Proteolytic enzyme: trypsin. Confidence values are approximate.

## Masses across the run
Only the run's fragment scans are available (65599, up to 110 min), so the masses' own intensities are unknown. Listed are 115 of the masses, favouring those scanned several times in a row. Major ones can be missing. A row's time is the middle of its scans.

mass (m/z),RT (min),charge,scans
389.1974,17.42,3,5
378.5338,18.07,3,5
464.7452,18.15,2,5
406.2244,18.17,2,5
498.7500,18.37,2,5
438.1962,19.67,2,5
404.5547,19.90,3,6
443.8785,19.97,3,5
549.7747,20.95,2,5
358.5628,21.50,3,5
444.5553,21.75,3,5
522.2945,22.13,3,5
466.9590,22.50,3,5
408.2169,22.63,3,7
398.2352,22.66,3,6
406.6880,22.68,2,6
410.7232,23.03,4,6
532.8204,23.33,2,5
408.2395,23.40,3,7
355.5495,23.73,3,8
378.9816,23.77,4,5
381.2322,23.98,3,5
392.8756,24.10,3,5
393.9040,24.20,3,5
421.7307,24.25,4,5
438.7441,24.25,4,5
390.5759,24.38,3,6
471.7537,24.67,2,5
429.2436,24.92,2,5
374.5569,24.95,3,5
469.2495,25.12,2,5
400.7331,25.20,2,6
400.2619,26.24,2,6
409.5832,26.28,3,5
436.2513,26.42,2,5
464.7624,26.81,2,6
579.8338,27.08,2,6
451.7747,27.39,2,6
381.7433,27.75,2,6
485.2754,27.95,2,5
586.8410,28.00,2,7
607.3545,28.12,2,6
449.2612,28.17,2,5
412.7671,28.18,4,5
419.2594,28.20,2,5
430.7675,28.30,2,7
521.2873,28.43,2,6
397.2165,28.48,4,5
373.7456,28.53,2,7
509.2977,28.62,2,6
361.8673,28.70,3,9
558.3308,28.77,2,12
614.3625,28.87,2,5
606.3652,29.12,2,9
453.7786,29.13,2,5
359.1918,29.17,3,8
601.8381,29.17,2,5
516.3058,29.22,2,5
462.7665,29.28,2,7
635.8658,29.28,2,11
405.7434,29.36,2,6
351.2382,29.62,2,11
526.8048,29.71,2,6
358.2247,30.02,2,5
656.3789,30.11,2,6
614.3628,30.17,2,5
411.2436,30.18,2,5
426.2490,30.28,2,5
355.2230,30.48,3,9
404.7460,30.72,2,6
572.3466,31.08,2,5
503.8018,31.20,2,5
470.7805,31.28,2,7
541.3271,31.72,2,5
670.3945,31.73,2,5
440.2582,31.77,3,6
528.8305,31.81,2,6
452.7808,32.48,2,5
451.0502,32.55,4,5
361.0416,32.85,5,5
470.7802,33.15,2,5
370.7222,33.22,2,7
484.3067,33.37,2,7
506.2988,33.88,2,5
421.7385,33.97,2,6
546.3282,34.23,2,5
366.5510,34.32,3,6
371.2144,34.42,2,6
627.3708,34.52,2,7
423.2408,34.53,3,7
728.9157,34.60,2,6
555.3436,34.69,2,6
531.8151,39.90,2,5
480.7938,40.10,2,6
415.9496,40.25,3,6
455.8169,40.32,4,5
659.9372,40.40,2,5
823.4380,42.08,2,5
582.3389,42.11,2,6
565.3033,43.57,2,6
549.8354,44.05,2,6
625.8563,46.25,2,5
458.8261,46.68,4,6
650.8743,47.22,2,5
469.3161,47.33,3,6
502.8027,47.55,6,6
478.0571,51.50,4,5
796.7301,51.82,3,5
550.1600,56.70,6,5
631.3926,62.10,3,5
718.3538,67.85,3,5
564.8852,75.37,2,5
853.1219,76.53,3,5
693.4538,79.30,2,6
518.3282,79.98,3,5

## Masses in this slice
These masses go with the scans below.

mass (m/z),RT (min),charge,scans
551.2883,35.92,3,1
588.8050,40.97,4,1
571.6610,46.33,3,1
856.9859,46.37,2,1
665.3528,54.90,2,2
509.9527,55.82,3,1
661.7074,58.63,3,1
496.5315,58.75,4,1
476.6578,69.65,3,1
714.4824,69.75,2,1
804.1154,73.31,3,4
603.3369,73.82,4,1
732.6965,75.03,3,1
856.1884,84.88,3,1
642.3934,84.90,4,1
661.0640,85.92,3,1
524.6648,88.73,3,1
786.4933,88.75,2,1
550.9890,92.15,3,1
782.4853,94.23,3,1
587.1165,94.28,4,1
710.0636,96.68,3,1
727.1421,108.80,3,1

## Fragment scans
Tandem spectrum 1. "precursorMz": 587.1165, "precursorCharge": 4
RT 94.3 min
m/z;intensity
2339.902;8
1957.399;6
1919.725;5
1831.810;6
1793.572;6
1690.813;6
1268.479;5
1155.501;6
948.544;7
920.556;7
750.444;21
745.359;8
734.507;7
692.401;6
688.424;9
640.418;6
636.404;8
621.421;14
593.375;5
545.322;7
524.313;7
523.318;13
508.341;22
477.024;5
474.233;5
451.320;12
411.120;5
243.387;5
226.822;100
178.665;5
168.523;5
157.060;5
Assignments: {"451.320": "y1", "508.341": "y2", "523.318": "b2", "621.421": "y3", "636.404": "b3", "734.507": "y4", "750.444": "b4", "920.556": "b6"}
Best candidate: [+304.2071]-AFINVAPALPELAILGK[+304.2071] [0.99]

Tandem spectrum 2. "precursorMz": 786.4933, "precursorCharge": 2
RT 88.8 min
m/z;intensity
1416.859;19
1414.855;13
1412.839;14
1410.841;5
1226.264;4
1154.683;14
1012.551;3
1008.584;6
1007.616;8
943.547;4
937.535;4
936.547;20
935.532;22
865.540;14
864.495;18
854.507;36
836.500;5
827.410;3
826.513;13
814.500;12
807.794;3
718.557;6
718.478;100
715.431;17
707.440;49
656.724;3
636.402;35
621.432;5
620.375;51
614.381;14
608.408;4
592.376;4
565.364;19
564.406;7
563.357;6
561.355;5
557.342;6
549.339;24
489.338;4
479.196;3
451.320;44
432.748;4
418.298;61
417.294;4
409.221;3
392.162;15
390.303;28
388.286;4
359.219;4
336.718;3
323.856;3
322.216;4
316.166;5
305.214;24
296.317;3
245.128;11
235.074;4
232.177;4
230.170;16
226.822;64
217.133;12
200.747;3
Assignments: {"217.133": "int. FP-CO", "245.128": "int. FP", "305.214": "cleaved tag", "316.166": "int. AFP", "390.303": "a1", "418.298": "b1", "451.320": "y1", "564.406": "y2", "565.364": "b2", "608.408": "a3", "621.432": "y3", "636.402": "b3", "707.440": "b4", "718.478": "y4", "826.513": "a5", "836.500": "b5-H2O", "854.507": "b5", "865.540": "y5", "1007.616": "y7", "1008.584": "b7", "1154.683": "y8"}
Best candidate: [+304.2071]-IFAAFPGLK[+304.2071] [0.99]

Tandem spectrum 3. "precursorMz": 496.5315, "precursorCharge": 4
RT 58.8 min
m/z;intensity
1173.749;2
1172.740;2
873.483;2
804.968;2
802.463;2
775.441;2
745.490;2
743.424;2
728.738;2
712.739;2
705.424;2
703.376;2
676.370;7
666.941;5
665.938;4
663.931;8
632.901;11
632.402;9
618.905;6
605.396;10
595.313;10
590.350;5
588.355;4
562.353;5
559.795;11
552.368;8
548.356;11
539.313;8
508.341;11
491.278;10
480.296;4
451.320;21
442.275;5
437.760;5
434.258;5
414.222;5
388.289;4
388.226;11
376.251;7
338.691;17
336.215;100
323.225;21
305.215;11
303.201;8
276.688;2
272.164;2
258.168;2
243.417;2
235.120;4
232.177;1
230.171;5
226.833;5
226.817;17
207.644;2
Assignments: {"276.688": "y2²⁺", "305.215": "cleaved tag", "338.691": "b3²⁺", "376.251": "b1", "388.226": "b4²⁺", "437.760": "b5²⁺", "451.320": "y1", "539.313": "b2", "552.368": "y2", "559.795": "b7²⁺", "595.313": "b8²⁺", "676.370": "b3", "775.441": "b4"}
Best candidate: [+304.2071]-AYHVVDEAELTK[+304.2071] [0.99]

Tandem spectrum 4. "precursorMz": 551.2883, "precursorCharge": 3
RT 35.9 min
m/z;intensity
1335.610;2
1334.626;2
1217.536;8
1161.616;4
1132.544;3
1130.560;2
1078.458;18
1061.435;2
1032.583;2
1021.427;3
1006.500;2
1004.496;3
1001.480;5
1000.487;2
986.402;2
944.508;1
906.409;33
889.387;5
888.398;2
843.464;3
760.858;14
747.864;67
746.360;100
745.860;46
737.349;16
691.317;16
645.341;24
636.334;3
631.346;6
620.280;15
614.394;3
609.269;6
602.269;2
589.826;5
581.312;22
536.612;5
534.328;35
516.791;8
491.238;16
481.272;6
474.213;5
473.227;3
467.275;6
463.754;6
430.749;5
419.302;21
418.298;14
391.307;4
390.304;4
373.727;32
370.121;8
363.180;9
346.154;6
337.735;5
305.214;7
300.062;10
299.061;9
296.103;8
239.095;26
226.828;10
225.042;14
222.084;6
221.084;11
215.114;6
Assignments: {"215.114": "y2-NH3", "305.214": "cleaved tag", "346.154": "y3-NH3", "363.180": "y3", "373.727": "b4²⁺", "390.304": "a1", "418.298": "b1", "430.749": "b5²⁺", "473.227": "y4-H2O", "474.213": "y4-NH3", "481.272": "b6²⁺", "491.238": "y4", "516.791": "b7²⁺", "581.312": "b8²⁺", "602.269": "y5-H2O", "609.269": "y11-NH3²⁺", "614.394": "b3-NH3", "620.280": "y5", "636.334": "b9-H2O²⁺", "645.341": "b9²⁺", "691.317": "y6", "843.464": "b5-NH3", "888.398": "y8-H2O", "889.387": "y8-NH3", "906.409": "y8", "944.508": "b6-NH3", "1021.427": "y9", "1032.583": "b7", "1061.435": "y10-NH3", "1078.458": "y10", "1161.616": "b8", "1217.536": "y11-NH3"}
Best candidate: [+304.2071]-LRGDNTAEQMGR [0.99]

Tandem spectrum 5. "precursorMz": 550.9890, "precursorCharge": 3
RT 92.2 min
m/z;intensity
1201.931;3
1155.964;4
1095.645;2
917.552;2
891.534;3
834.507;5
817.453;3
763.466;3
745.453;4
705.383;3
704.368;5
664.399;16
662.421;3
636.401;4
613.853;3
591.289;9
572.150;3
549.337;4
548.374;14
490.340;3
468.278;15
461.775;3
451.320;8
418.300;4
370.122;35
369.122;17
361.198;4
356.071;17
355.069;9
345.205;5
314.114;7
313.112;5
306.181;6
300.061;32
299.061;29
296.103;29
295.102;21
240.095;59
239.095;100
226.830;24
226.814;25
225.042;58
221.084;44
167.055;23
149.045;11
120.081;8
Assignments: {"361.198": "y2", "468.278": "b1", "591.289": "y4", "636.401": "a3", "664.399": "b3", "704.368": "y5", "745.453": "b4-H2O", "763.466": "b4", "817.453": "y6", "834.507": "b5"}
Best candidate: [+304.2071]-YPVVALITEWR [0.90]

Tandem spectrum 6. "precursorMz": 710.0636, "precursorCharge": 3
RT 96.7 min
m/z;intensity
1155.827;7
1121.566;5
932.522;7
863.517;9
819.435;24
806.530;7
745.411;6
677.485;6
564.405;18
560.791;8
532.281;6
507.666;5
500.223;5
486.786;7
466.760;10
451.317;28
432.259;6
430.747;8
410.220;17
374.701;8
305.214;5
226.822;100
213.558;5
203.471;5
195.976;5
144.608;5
Assignments: {"305.214": "cleaved tag", "451.317": "y1", "564.405": "y2", "677.485": "y3", "806.530": "y4", "819.435": "b5", "932.522": "b6"}
Best candidate: [+304.2071]-TPMNAIMGMAELLK[+304.2071] [0.90]

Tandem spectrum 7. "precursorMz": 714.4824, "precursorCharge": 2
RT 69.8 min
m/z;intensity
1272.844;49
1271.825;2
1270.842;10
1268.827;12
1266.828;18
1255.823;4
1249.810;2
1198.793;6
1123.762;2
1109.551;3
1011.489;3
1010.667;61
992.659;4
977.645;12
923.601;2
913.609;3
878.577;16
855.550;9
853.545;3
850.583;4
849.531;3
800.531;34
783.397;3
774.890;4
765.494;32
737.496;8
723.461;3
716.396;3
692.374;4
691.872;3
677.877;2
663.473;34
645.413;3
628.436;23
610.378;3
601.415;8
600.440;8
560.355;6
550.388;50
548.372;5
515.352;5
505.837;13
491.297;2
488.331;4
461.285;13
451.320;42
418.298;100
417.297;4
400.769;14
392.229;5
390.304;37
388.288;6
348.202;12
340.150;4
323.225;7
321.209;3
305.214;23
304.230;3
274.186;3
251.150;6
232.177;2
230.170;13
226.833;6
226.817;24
Assignments: {"251.150": "int. IH", "305.214": "cleaved tag", "348.202": "int. PIH", "390.304": "a1", "400.769": "y4²⁺", "418.298": "b1", "451.320": "y1", "461.285": "int. PIHI", "505.837": "y6²⁺", "515.352": "b2", "550.388": "y2", "560.355": "int. PIHIV", "600.440": "a3", "628.436": "b3", "663.473": "y3", "737.496": "a4", "765.494": "b4", "800.531": "y4", "850.583": "a5", "878.577": "b5", "913.609": "y5", "977.645": "b6", "1010.667": "y6"}
Best candidate: [+304.2071]-LPIHIVK[+304.2071] [0.99]

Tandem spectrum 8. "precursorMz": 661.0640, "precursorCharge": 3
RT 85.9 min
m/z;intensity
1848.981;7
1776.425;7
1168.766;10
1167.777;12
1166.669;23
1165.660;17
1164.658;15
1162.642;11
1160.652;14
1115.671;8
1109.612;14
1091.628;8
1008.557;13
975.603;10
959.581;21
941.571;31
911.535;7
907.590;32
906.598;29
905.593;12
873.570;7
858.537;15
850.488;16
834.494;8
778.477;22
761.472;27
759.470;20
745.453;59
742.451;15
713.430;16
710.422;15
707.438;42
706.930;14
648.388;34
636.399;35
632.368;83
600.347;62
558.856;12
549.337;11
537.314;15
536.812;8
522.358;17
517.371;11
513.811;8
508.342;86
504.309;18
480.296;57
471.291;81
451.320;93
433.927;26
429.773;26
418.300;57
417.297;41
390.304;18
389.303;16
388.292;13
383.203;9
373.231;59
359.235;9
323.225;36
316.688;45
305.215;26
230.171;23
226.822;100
Assignments: {"305.215": "cleaved tag", "451.320": "y1", "504.309": "b2", "508.342": "y2", "632.368": "b3", "636.399": "y3", "707.438": "y4", "745.453": "b4", "778.477": "y5", "858.537": "b5", "941.571": "b6-H2O", "959.581": "b6"}
Best candidate: [+304.2071]-AQQLITMLAAQGK[+304.2071] [0.99]

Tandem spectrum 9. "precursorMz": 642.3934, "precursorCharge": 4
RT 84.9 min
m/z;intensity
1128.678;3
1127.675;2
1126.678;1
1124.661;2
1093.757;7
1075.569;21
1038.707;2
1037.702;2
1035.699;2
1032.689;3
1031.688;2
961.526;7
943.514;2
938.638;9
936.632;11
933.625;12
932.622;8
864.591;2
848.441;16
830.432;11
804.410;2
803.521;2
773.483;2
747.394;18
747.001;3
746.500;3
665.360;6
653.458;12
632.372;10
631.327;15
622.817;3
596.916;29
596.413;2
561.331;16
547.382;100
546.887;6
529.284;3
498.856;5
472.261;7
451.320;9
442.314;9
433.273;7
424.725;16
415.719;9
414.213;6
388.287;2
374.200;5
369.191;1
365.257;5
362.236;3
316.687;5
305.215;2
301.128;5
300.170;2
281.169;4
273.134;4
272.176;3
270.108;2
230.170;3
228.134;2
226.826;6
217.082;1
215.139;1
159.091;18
Assignments: {"159.091": "immonium W", "215.139": "int. TL", "217.082": "int. DT", "228.134": "int. LN", "272.176": "int. WL-CO", "273.134": "int. NW-CO", "300.170": "int. WL", "301.128": "int. NW", "305.215": "cleaved tag", "362.236": "b1", "365.257": "y4³⁺", "414.213": "int. LNW", "433.273": "b2", "442.314": "y2²⁺", "451.320": "y1", "498.856": "y3²⁺", "547.382": "y4²⁺", "561.331": "b3", "596.916": "y5²⁺", "632.372": "b4", "653.458": "y6²⁺", "746.500": "y7²⁺", "747.001": "y7²⁺ iso1", "747.394": "b5", "803.521": "y8²⁺", "830.432": "b6-H2O", "848.441": "b6", "943.514": "b7-H2O", "961.526": "b7", "1075.569": "b8", "1093.757": "y4"}
Best candidate: [+304.2071]-GAQADTLNWLVPLK[+304.2071]K[+304.2071] [0.99]

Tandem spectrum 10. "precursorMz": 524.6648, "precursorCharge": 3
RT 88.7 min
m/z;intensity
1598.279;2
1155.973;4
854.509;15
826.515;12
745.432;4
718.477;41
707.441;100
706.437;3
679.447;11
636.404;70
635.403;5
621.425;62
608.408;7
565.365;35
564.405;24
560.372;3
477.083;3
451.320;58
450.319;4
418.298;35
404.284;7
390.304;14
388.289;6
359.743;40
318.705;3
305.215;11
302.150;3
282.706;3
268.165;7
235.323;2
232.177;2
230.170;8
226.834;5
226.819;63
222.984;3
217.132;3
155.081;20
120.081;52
The same neutral mass as scan 2, at another charge and at about the same time. The peaks in common include that scan's b2, b3, b4, b5, y1, y2, y3 and y4.
Assignments: {"120.081": "immonium F", "155.081": "int. PG", "268.165": "int. PGL", "282.706": "y2²⁺", "302.150": "int. FPG", "305.215": "cleaved tag", "359.743": "y4²⁺", "390.304": "a1", "418.298": "b1", "451.320": "y1", "564.405": "y2", "565.365": "b2", "608.408": "a3", "621.425": "y3", "636.404": "b3", "679.447": "a4", "707.441": "b4", "718.477": "y4", "826.515": "a5", "854.509": "b5"}
Best candidate: [+304.2071]-IFAAFPGLK[+304.2071] [0.99]

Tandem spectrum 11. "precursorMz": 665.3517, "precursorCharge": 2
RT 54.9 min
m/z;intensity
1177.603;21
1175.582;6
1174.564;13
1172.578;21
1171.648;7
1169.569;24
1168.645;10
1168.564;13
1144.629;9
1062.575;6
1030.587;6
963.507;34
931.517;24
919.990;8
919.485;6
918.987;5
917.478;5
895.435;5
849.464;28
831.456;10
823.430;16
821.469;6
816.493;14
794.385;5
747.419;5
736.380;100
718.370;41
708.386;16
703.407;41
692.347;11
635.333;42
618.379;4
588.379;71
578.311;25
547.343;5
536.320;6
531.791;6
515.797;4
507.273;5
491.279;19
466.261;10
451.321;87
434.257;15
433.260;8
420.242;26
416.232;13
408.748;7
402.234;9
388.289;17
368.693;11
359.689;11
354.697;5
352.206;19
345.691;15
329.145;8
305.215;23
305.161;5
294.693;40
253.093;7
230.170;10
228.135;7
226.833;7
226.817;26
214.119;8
Assignments: {"305.161": "y2-NH3", "305.215": "cleaved tag", "507.273": "b2", "536.320": "y4", "578.311": "b3", "794.385": "b5", "823.430": "y7", "895.435": "b6"}
Best candidate: [+304.2071]-SDASETLFR [0.90]
Likely interfering peptide: [+304.2071]-DASGTINVDIDHK[+304.2071], 3+, precursor 665.03. Ions: y1 451.321, b2 491.279, y2 588.379, b4 635.333, y3 703.407, b5 736.380, y4 816.493, b6 849.464, y5 931.517, b7 963.507, y6 1030.587, b8 1062.575, y7 1144.629, b9 1177.603

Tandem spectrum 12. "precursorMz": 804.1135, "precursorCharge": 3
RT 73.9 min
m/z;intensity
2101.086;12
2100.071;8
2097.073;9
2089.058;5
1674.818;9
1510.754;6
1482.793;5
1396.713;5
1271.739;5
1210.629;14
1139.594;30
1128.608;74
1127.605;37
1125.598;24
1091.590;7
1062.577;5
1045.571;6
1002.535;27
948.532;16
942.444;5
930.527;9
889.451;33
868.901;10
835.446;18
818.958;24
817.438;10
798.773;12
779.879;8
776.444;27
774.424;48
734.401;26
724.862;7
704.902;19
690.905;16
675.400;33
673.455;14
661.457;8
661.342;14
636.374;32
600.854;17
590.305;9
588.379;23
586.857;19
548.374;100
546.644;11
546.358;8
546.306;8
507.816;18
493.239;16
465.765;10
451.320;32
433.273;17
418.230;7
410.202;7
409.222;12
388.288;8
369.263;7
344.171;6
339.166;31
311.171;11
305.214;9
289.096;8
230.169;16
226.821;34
Assignments: {"305.214": "cleaved tag", "344.171": "y2-NH3", "369.263": "b1²⁺", "507.816": "b3²⁺", "590.305": "y5", "600.854": "b4²⁺", "636.374": "b5²⁺", "661.342": "y6", "704.902": "b6²⁺", "774.424": "y7", "818.958": "b8²⁺", "889.451": "y8", "930.527": "b11-H2O²⁺", "1002.535": "y9", "1139.594": "y10", "1210.629": "y11", "1271.739": "b5", "1396.713": "y12", "1510.754": "y13"}
Best candidate: [+304.2071]-K[+304.2071]YNWAHLDIAGTAWR [0.99]
Likely interfering peptide: [+304.2071]-GGDTVTLNETDLTQIPK[+304.2071], 3+, precursor 804.12. Ions: y1 451.320, y2 548.374, y3 661.457, b5 734.401, b6 835.446, b7 948.532, b8 1062.577

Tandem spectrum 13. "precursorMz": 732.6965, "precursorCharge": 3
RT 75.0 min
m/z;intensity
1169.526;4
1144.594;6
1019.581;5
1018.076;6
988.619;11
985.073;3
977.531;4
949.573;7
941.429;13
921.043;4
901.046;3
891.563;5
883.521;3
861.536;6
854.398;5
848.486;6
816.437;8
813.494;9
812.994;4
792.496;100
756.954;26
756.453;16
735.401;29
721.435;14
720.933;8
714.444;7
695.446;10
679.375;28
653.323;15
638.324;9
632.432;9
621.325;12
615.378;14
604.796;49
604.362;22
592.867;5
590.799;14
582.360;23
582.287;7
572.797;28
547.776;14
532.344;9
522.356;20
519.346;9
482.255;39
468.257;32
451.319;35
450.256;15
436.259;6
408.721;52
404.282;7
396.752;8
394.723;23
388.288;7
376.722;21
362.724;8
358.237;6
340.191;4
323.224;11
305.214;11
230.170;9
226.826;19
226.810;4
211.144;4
Assignments: {"305.214": "cleaved tag", "604.362": "b3", "638.324": "y6", "735.401": "b4", "848.486": "b5", "854.398": "y8", "941.429": "y9", "977.531": "b6"}
Best candidate: [+304.2071]-GELMIENYSTDFSGATR at M+1 [0.70]

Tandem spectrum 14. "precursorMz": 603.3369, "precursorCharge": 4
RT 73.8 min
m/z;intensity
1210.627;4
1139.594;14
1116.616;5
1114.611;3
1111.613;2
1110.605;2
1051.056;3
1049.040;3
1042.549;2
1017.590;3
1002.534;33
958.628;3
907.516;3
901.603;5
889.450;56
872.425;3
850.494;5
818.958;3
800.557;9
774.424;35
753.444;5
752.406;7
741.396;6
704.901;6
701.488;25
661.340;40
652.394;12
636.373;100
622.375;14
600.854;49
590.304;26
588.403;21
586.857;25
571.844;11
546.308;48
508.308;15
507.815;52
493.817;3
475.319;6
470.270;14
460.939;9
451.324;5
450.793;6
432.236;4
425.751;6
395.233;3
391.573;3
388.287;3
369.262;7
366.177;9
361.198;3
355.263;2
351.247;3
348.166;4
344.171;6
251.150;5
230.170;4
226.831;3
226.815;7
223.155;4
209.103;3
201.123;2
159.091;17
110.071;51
Same neutral mass as scan 12, at another charge and at about the same time. Shared peaks include scan 12's b8²⁺, y5, y6, y7, y8, y9, y10 and y11.
Assignments: {"110.071": "immonium H", "159.091": "immonium W", "209.103": "int. AH", "223.155": "int. HL-CO", "251.150": "int. HL", "344.171": "y2-NH3", "361.198": "y2", "366.177": "int. HLD", "369.262": "b1²⁺", "432.236": "y3", "450.793": "b2²⁺", "470.270": "b6³⁺", "507.815": "b3²⁺", "546.308": "b8³⁺", "590.304": "y5", "600.854": "b4²⁺", "636.373": "b5²⁺", "661.340": "y6", "704.901": "b6²⁺", "774.424": "y7", "818.958": "b8²⁺", "872.425": "y8-NH3", "889.450": "y8", "1002.534": "y9", "1139.594": "y10", "1210.627": "y11"}
Best candidate: [+304.2071]-K[+304.2071]YNWAHLDIAGTAWR [0.99]

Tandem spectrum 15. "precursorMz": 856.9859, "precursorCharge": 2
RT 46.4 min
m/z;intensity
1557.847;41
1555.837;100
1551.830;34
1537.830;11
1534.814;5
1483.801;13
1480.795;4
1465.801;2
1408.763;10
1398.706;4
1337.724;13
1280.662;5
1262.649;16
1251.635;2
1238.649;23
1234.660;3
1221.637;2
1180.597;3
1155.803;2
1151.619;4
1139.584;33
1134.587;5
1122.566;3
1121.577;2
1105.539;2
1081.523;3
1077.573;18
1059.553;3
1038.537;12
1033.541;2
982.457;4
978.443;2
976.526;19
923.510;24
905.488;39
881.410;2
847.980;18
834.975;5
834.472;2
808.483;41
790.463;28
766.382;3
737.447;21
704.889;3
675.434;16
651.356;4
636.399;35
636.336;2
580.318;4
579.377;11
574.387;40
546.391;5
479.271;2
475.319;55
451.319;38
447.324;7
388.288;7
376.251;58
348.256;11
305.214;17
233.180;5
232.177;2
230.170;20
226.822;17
Assignments: {"305.214": "cleaved tag", "348.256": "a1", "376.251": "b1", "447.324": "a2", "451.319": "y1", "475.319": "b2", "546.391": "a3", "574.387": "b3", "579.377": "y2", "636.399": "y3", "675.434": "b4", "737.447": "y4", "790.463": "b5", "808.483": "y5", "847.980": "parent-H2O²⁺", "905.488": "b6", "923.510": "y6", "976.526": "b7", "1038.537": "y7", "1059.553": "b8-H2O", "1077.573": "b8", "1121.577": "y8-H2O", "1122.566": "y8-NH3", "1134.587": "b9", "1139.584": "y8", "1221.637": "y9-NH3", "1234.660": "a10", "1238.649": "y9", "1262.649": "b10", "1337.724": "y10"}
Best candidate: [+304.2071]-AVVTDDATGQK[+304.2071] [0.99]

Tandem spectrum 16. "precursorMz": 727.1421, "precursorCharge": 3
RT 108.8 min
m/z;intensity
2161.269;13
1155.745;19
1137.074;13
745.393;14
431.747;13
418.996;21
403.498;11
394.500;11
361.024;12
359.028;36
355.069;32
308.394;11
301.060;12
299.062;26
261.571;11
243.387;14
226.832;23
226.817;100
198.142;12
Assignments: no ion series assigned
Best candidate: no confident match

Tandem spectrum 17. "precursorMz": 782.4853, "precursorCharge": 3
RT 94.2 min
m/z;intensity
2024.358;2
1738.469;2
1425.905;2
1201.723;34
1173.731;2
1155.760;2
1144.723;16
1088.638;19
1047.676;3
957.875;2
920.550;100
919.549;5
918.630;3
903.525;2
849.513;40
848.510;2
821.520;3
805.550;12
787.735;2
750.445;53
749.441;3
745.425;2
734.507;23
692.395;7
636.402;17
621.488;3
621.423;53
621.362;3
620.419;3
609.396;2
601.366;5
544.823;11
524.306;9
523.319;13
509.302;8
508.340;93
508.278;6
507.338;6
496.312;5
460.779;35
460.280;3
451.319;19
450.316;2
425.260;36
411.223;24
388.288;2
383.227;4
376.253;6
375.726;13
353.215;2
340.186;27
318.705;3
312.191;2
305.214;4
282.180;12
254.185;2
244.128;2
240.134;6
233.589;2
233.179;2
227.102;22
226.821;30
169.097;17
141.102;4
The same neutral mass as scan 1, in a different charge state and at about the same time. Recurring here: that scan's b2, b3, b4, b6, y1, y2, y3 and y4.
Assignments: {"141.102": "int. AP-CO", "169.097": "int. AP", "227.102": "int. PE", "240.134": "int. APA", "282.180": "int. PAL", "305.214": "cleaved tag", "340.186": "int. LPE", "353.215": "int. APAL", "376.253": "b1", "411.223": "int. ALPE", "451.319": "y1", "508.278": "int. PALPE", "508.340": "y2", "523.319": "b2", "524.306": "int. PELAI", "621.362": "int. PALPEL", "621.423": "y3", "636.402": "b3", "734.507": "y4", "750.445": "b4", "805.550": "y5", "821.520": "a5", "849.513": "b5", "903.525": "b6-NH3", "918.630": "y6", "920.550": "b6", "1047.676": "y7", "1088.638": "b8", "1144.723": "y8", "1173.731": "a9", "1201.723": "b9", "1425.905": "y11"}
Best candidate: [+304.2071]-AFINVAPALPELAILGK[+304.2071] [0.99]

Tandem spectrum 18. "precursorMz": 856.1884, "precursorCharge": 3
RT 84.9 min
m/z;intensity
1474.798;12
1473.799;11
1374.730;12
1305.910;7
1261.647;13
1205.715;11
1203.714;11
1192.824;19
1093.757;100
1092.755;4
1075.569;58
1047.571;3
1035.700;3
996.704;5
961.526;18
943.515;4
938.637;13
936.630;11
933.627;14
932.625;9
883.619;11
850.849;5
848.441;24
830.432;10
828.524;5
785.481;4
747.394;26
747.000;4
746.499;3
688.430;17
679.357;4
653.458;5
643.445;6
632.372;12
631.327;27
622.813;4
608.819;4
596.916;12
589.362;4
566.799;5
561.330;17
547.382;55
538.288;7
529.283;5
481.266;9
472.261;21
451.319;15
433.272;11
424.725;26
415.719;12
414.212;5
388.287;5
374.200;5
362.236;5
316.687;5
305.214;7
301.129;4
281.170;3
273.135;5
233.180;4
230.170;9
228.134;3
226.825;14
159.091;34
The same neutral mass as scan 9, in a different charge state and at about the same time. Shared peaks include that scan's b7, b8, y1, y4, y4²⁺, y5²⁺, y6²⁺ and y7²⁺.
Assignments: {"159.091": "immonium W", "228.134": "int. LN", "273.135": "int. NW-CO", "301.129": "int. NW", "305.214": "cleaved tag", "362.236": "b1", "414.212": "int. LNW", "433.272": "b2", "451.319": "y1", "547.382": "y4²⁺", "561.330": "b3", "596.916": "y5²⁺", "632.372": "b4", "643.445": "int. PLK[+304.2071]", "653.458": "y6²⁺", "746.499": "y7²⁺", "747.000": "y7²⁺ iso1", "747.394": "b5", "830.432": "b6-H2O", "848.441": "b6", "883.619": "y2", "943.515": "b7-H2O", "961.526": "b7", "996.704": "y3", "1047.571": "a8", "1075.569": "b8", "1093.757": "y4", "1192.824": "y5", "1261.647": "b9", "1305.910": "y6", "1374.730": "b10", "1473.799": "b11", "1474.798": "b11 iso1"}
Best candidate: [+304.2071]-GAQADTLNWLVPLK[+304.2071]K[+304.2071] [0.99]

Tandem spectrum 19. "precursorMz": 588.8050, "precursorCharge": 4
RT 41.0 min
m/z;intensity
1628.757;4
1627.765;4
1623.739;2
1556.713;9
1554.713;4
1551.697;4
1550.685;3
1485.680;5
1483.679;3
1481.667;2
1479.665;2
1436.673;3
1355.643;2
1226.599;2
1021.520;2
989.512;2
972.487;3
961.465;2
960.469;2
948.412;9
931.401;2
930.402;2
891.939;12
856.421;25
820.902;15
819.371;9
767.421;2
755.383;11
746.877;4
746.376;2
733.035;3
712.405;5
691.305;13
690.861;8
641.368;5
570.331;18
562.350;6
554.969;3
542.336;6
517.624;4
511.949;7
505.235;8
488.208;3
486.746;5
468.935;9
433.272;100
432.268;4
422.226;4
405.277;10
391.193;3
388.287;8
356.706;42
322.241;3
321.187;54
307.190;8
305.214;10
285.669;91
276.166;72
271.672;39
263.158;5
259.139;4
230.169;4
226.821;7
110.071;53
Assignments: {"110.071": "immonium H", "259.139": "y2-NH3", "276.166": "y2", "285.669": "b2²⁺", "305.214": "cleaved tag", "321.187": "b3²⁺", "356.706": "b4²⁺", "391.193": "y3", "405.277": "a1", "422.226": "b5²⁺", "433.272": "b1", "468.935": "b7³⁺", "486.746": "b6²⁺", "488.208": "y4-NH3", "505.235": "y4", "511.949": "b8³⁺", "542.336": "a2", "562.350": "int. EK[+304.2071]", "570.331": "b2", "641.368": "b3", "690.861": "y8²⁺", "712.405": "b4", "746.376": "y9-H2O²⁺", "746.877": "y9-NH3²⁺", "755.383": "y9²⁺", "767.421": "b8²⁺", "819.371": "y6", "820.902": "y10²⁺", "856.421": "y11²⁺", "891.939": "y12²⁺", "930.402": "y7-H2O", "931.401": "y7-H2O iso1", "948.412": "y7", "960.469": "y13²⁺", "972.487": "b6"}
Best candidate: [+304.2071]-QHAAMEK[+304.2071]EQWNDTR [0.99]

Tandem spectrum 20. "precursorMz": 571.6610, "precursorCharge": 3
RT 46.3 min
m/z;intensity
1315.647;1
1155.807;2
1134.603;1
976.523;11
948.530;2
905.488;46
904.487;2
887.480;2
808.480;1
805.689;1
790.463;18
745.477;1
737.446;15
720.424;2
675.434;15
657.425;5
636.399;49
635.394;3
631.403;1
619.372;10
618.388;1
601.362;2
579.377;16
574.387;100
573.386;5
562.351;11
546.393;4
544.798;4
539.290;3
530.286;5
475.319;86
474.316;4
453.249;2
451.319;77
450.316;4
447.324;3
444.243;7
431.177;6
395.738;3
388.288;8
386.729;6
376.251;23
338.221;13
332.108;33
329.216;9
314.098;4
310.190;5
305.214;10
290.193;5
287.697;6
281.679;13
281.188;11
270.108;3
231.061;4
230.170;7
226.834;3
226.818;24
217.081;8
The same neutral mass as scan 15, in a different charge state and at about the same time. The peaks in common include that scan's b6, b7, b9, y1, y2, y3, y4 and y5.
Assignments: {"217.081": "int. TD", "231.061": "int. DD", "281.679": "y2-NH3²⁺", "290.193": "y2²⁺", "305.214": "cleaved tag", "310.190": "y3-NH3²⁺", "314.098": "int. TDD-H2O", "332.108": "int. TDD", "376.251": "b1", "395.738": "y5-H2O²⁺", "431.177": "int. VTDD", "447.324": "a2", "451.319": "y1", "453.249": "y6-H2O²⁺", "475.319": "b2", "546.393": "a3", "562.351": "y2-NH3", "574.387": "b3", "579.377": "y2", "618.388": "y3-H2O", "619.372": "y3-NH3", "636.399": "y3", "657.425": "b4-H2O", "675.434": "b4", "720.424": "y4-NH3", "737.446": "y4", "790.463": "b5", "808.480": "y5", "887.480": "b6-H2O", "905.488": "b6", "948.530": "a7", "976.523": "b7", "1134.603": "b9"}
Best candidate: [+304.2071]-AVVTDDATGQK[+304.2071] [0.99]

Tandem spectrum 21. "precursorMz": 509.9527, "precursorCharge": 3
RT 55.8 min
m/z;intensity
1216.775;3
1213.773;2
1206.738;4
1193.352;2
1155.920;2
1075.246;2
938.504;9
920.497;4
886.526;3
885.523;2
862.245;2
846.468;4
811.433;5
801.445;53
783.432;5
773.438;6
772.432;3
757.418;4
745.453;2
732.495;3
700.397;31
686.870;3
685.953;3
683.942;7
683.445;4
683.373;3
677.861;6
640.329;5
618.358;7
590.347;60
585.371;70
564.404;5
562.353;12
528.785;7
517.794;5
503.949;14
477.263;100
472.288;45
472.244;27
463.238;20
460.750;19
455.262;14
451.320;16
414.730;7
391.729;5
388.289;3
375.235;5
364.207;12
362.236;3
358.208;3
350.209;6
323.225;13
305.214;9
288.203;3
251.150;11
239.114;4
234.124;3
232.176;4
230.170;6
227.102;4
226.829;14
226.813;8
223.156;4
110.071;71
Assignments: {"110.071": "immonium H", "223.156": "int. LH-CO", "239.114": "int. HT", "251.150": "int. LH", "288.203": "y2", "305.214": "cleaved tag", "358.208": "y3-NH3", "362.236": "b1", "364.207": "b4²⁺", "375.235": "y3", "414.730": "b5²⁺", "455.262": "y4-NH3", "460.750": "y8-H2O²⁺", "463.238": "b6-H2O²⁺", "472.244": "b6²⁺", "472.288": "y4", "477.263": "b2", "503.949": "parent-H2O³⁺", "528.785": "b7²⁺", "562.353": "a3", "585.371": "y5", "590.347": "b3", "683.373": "y6-NH3", "700.397": "y6", "783.432": "y7-H2O", "801.445": "y7", "920.497": "y8-H2O", "938.504": "y8"}
Best candidate: [+304.2071]-GDLHTDLPSIR [0.99]

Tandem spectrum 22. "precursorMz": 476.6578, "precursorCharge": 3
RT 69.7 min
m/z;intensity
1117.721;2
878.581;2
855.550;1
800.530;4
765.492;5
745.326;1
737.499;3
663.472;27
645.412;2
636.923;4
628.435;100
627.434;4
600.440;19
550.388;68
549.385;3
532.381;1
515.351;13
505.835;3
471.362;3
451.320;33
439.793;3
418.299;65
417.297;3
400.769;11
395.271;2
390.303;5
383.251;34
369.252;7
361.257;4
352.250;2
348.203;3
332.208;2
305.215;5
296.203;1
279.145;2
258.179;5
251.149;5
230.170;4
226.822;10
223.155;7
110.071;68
Same neutral mass as scan 7, in a different charge state and at about the same time. The peaks in common include that scan's b4, b5, y1, y2, y3, y4, y4²⁺ and y6²⁺.
Assignments: {"110.071": "immonium H", "223.155": "int. IH-CO", "251.149": "int. IH", "305.215": "cleaved tag", "348.203": "int. PIH", "383.251": "b4²⁺", "390.303": "a1", "400.769": "y4²⁺", "418.299": "b1", "439.793": "b5²⁺", "451.320": "y1", "505.835": "y6²⁺", "515.351": "b2", "532.381": "y2-H2O", "550.388": "y2", "600.440": "a3", "628.435": "b3", "663.472": "y3", "737.499": "a4", "765.492": "b4", "800.530": "y4", "878.581": "b5"}
Best candidate: [+304.2071]-LPIHIVK[+304.2071] [0.99]

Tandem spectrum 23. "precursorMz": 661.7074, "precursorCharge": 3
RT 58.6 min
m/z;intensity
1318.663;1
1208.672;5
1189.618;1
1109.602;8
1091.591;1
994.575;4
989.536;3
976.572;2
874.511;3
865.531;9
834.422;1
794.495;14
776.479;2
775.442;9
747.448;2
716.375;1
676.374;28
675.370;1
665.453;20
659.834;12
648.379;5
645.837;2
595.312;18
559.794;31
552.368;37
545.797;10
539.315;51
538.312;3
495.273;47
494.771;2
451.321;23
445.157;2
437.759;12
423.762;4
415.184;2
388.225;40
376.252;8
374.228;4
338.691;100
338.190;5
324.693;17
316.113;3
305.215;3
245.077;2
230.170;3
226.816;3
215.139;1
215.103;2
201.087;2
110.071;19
Same neutral mass as scan 3, at another charge and at about the same time. The peaks in common include that scan's b3²⁺, b4, b4²⁺, b5²⁺, b7²⁺, b8²⁺, y1 and y2.
Assignments: {"110.071": "immonium H", "201.087": "int. EA", "215.103": "int. VD", "215.139": "int. LT", "245.077": "int. DE", "305.215": "cleaved tag", "316.113": "int. DEA", "338.691": "b3²⁺", "376.252": "b1", "388.225": "b4²⁺", "415.184": "int. VDEA", "437.759": "b5²⁺", "445.157": "int. DEAE", "451.321": "y1", "495.273": "b6²⁺", "539.315": "b2", "552.368": "y2", "559.794": "b7²⁺", "595.312": "b8²⁺", "648.379": "a3", "659.834": "b9²⁺", "665.453": "y3", "676.374": "b3", "716.375": "b10²⁺", "747.448": "a4", "775.442": "b4", "776.479": "y4-H2O", "794.495": "y4", "865.531": "y5", "874.511": "b5", "976.572": "y6-H2O", "989.536": "b6", "994.575": "y6", "1091.591": "y7-H2O", "1109.602": "y7", "1189.618": "b8", "1208.672": "y8", "1318.663": "b9"}
Best candidate: [+304.2071]-AYHVVDEAELTK[+304.2071] [0.99]

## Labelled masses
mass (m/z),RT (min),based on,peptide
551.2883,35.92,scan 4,[+304.2071]-LRGDNTAEQMGR
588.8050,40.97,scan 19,[+304.2071]-QHAAMEK[+304.2071]EQWNDTR
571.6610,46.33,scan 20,[+304.2071]-AVVTDDATGQK[+304.2071]
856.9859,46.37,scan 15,[+304.2071]-AVVTDDATGQK[+304.2071]
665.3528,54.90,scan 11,[+304.2071]-SDASETLFR
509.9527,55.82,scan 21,[+304.2071]-GDLHTDLPSIR
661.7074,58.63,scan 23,[+304.2071]-AYHVVDEAELTK[+304.2071]
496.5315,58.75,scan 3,[+304.2071]-AYHVVDEAELTK[+304.2071]
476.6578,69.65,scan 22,[+304.2071]-LPIHIVK[+304.2071]
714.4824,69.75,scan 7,[+304.2071]-LPIHIVK[+304.2071]
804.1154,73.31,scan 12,[+304.2071]-K[+304.2071]YNWAHLDIAGTAWR
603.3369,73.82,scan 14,[+304.2071]-K[+304.2071]YNWAHLDIAGTAWR
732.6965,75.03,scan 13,[+304.2071]-GELMIENYSTDFSGATR at M+1 (uncertain)
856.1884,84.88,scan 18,[+304.2071]-GAQADTLNWLVPLK[+304.2071]K[+304.2071]
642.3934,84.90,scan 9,[+304.2071]-GAQADTLNWLVPLK[+304.2071]K[+304.2071]
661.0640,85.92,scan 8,[+304.2071]-AQQLITMLAAQGK[+304.2071]
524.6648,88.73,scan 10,[+304.2071]-IFAAFPGLK[+304.2071]
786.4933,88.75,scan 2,[+304.2071]-IFAAFPGLK[+304.2071]
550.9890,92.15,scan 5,[+304.2071]-YPVVALITEWR
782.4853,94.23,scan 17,[+304.2071]-AFINVAPALPELAILGK[+304.2071]
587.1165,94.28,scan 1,[+304.2071]-AFINVAPALPELAILGK[+304.2071]
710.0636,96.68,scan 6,[+304.2071]-TPMNAIMGMAELLK[+304.2071]
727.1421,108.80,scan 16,unknown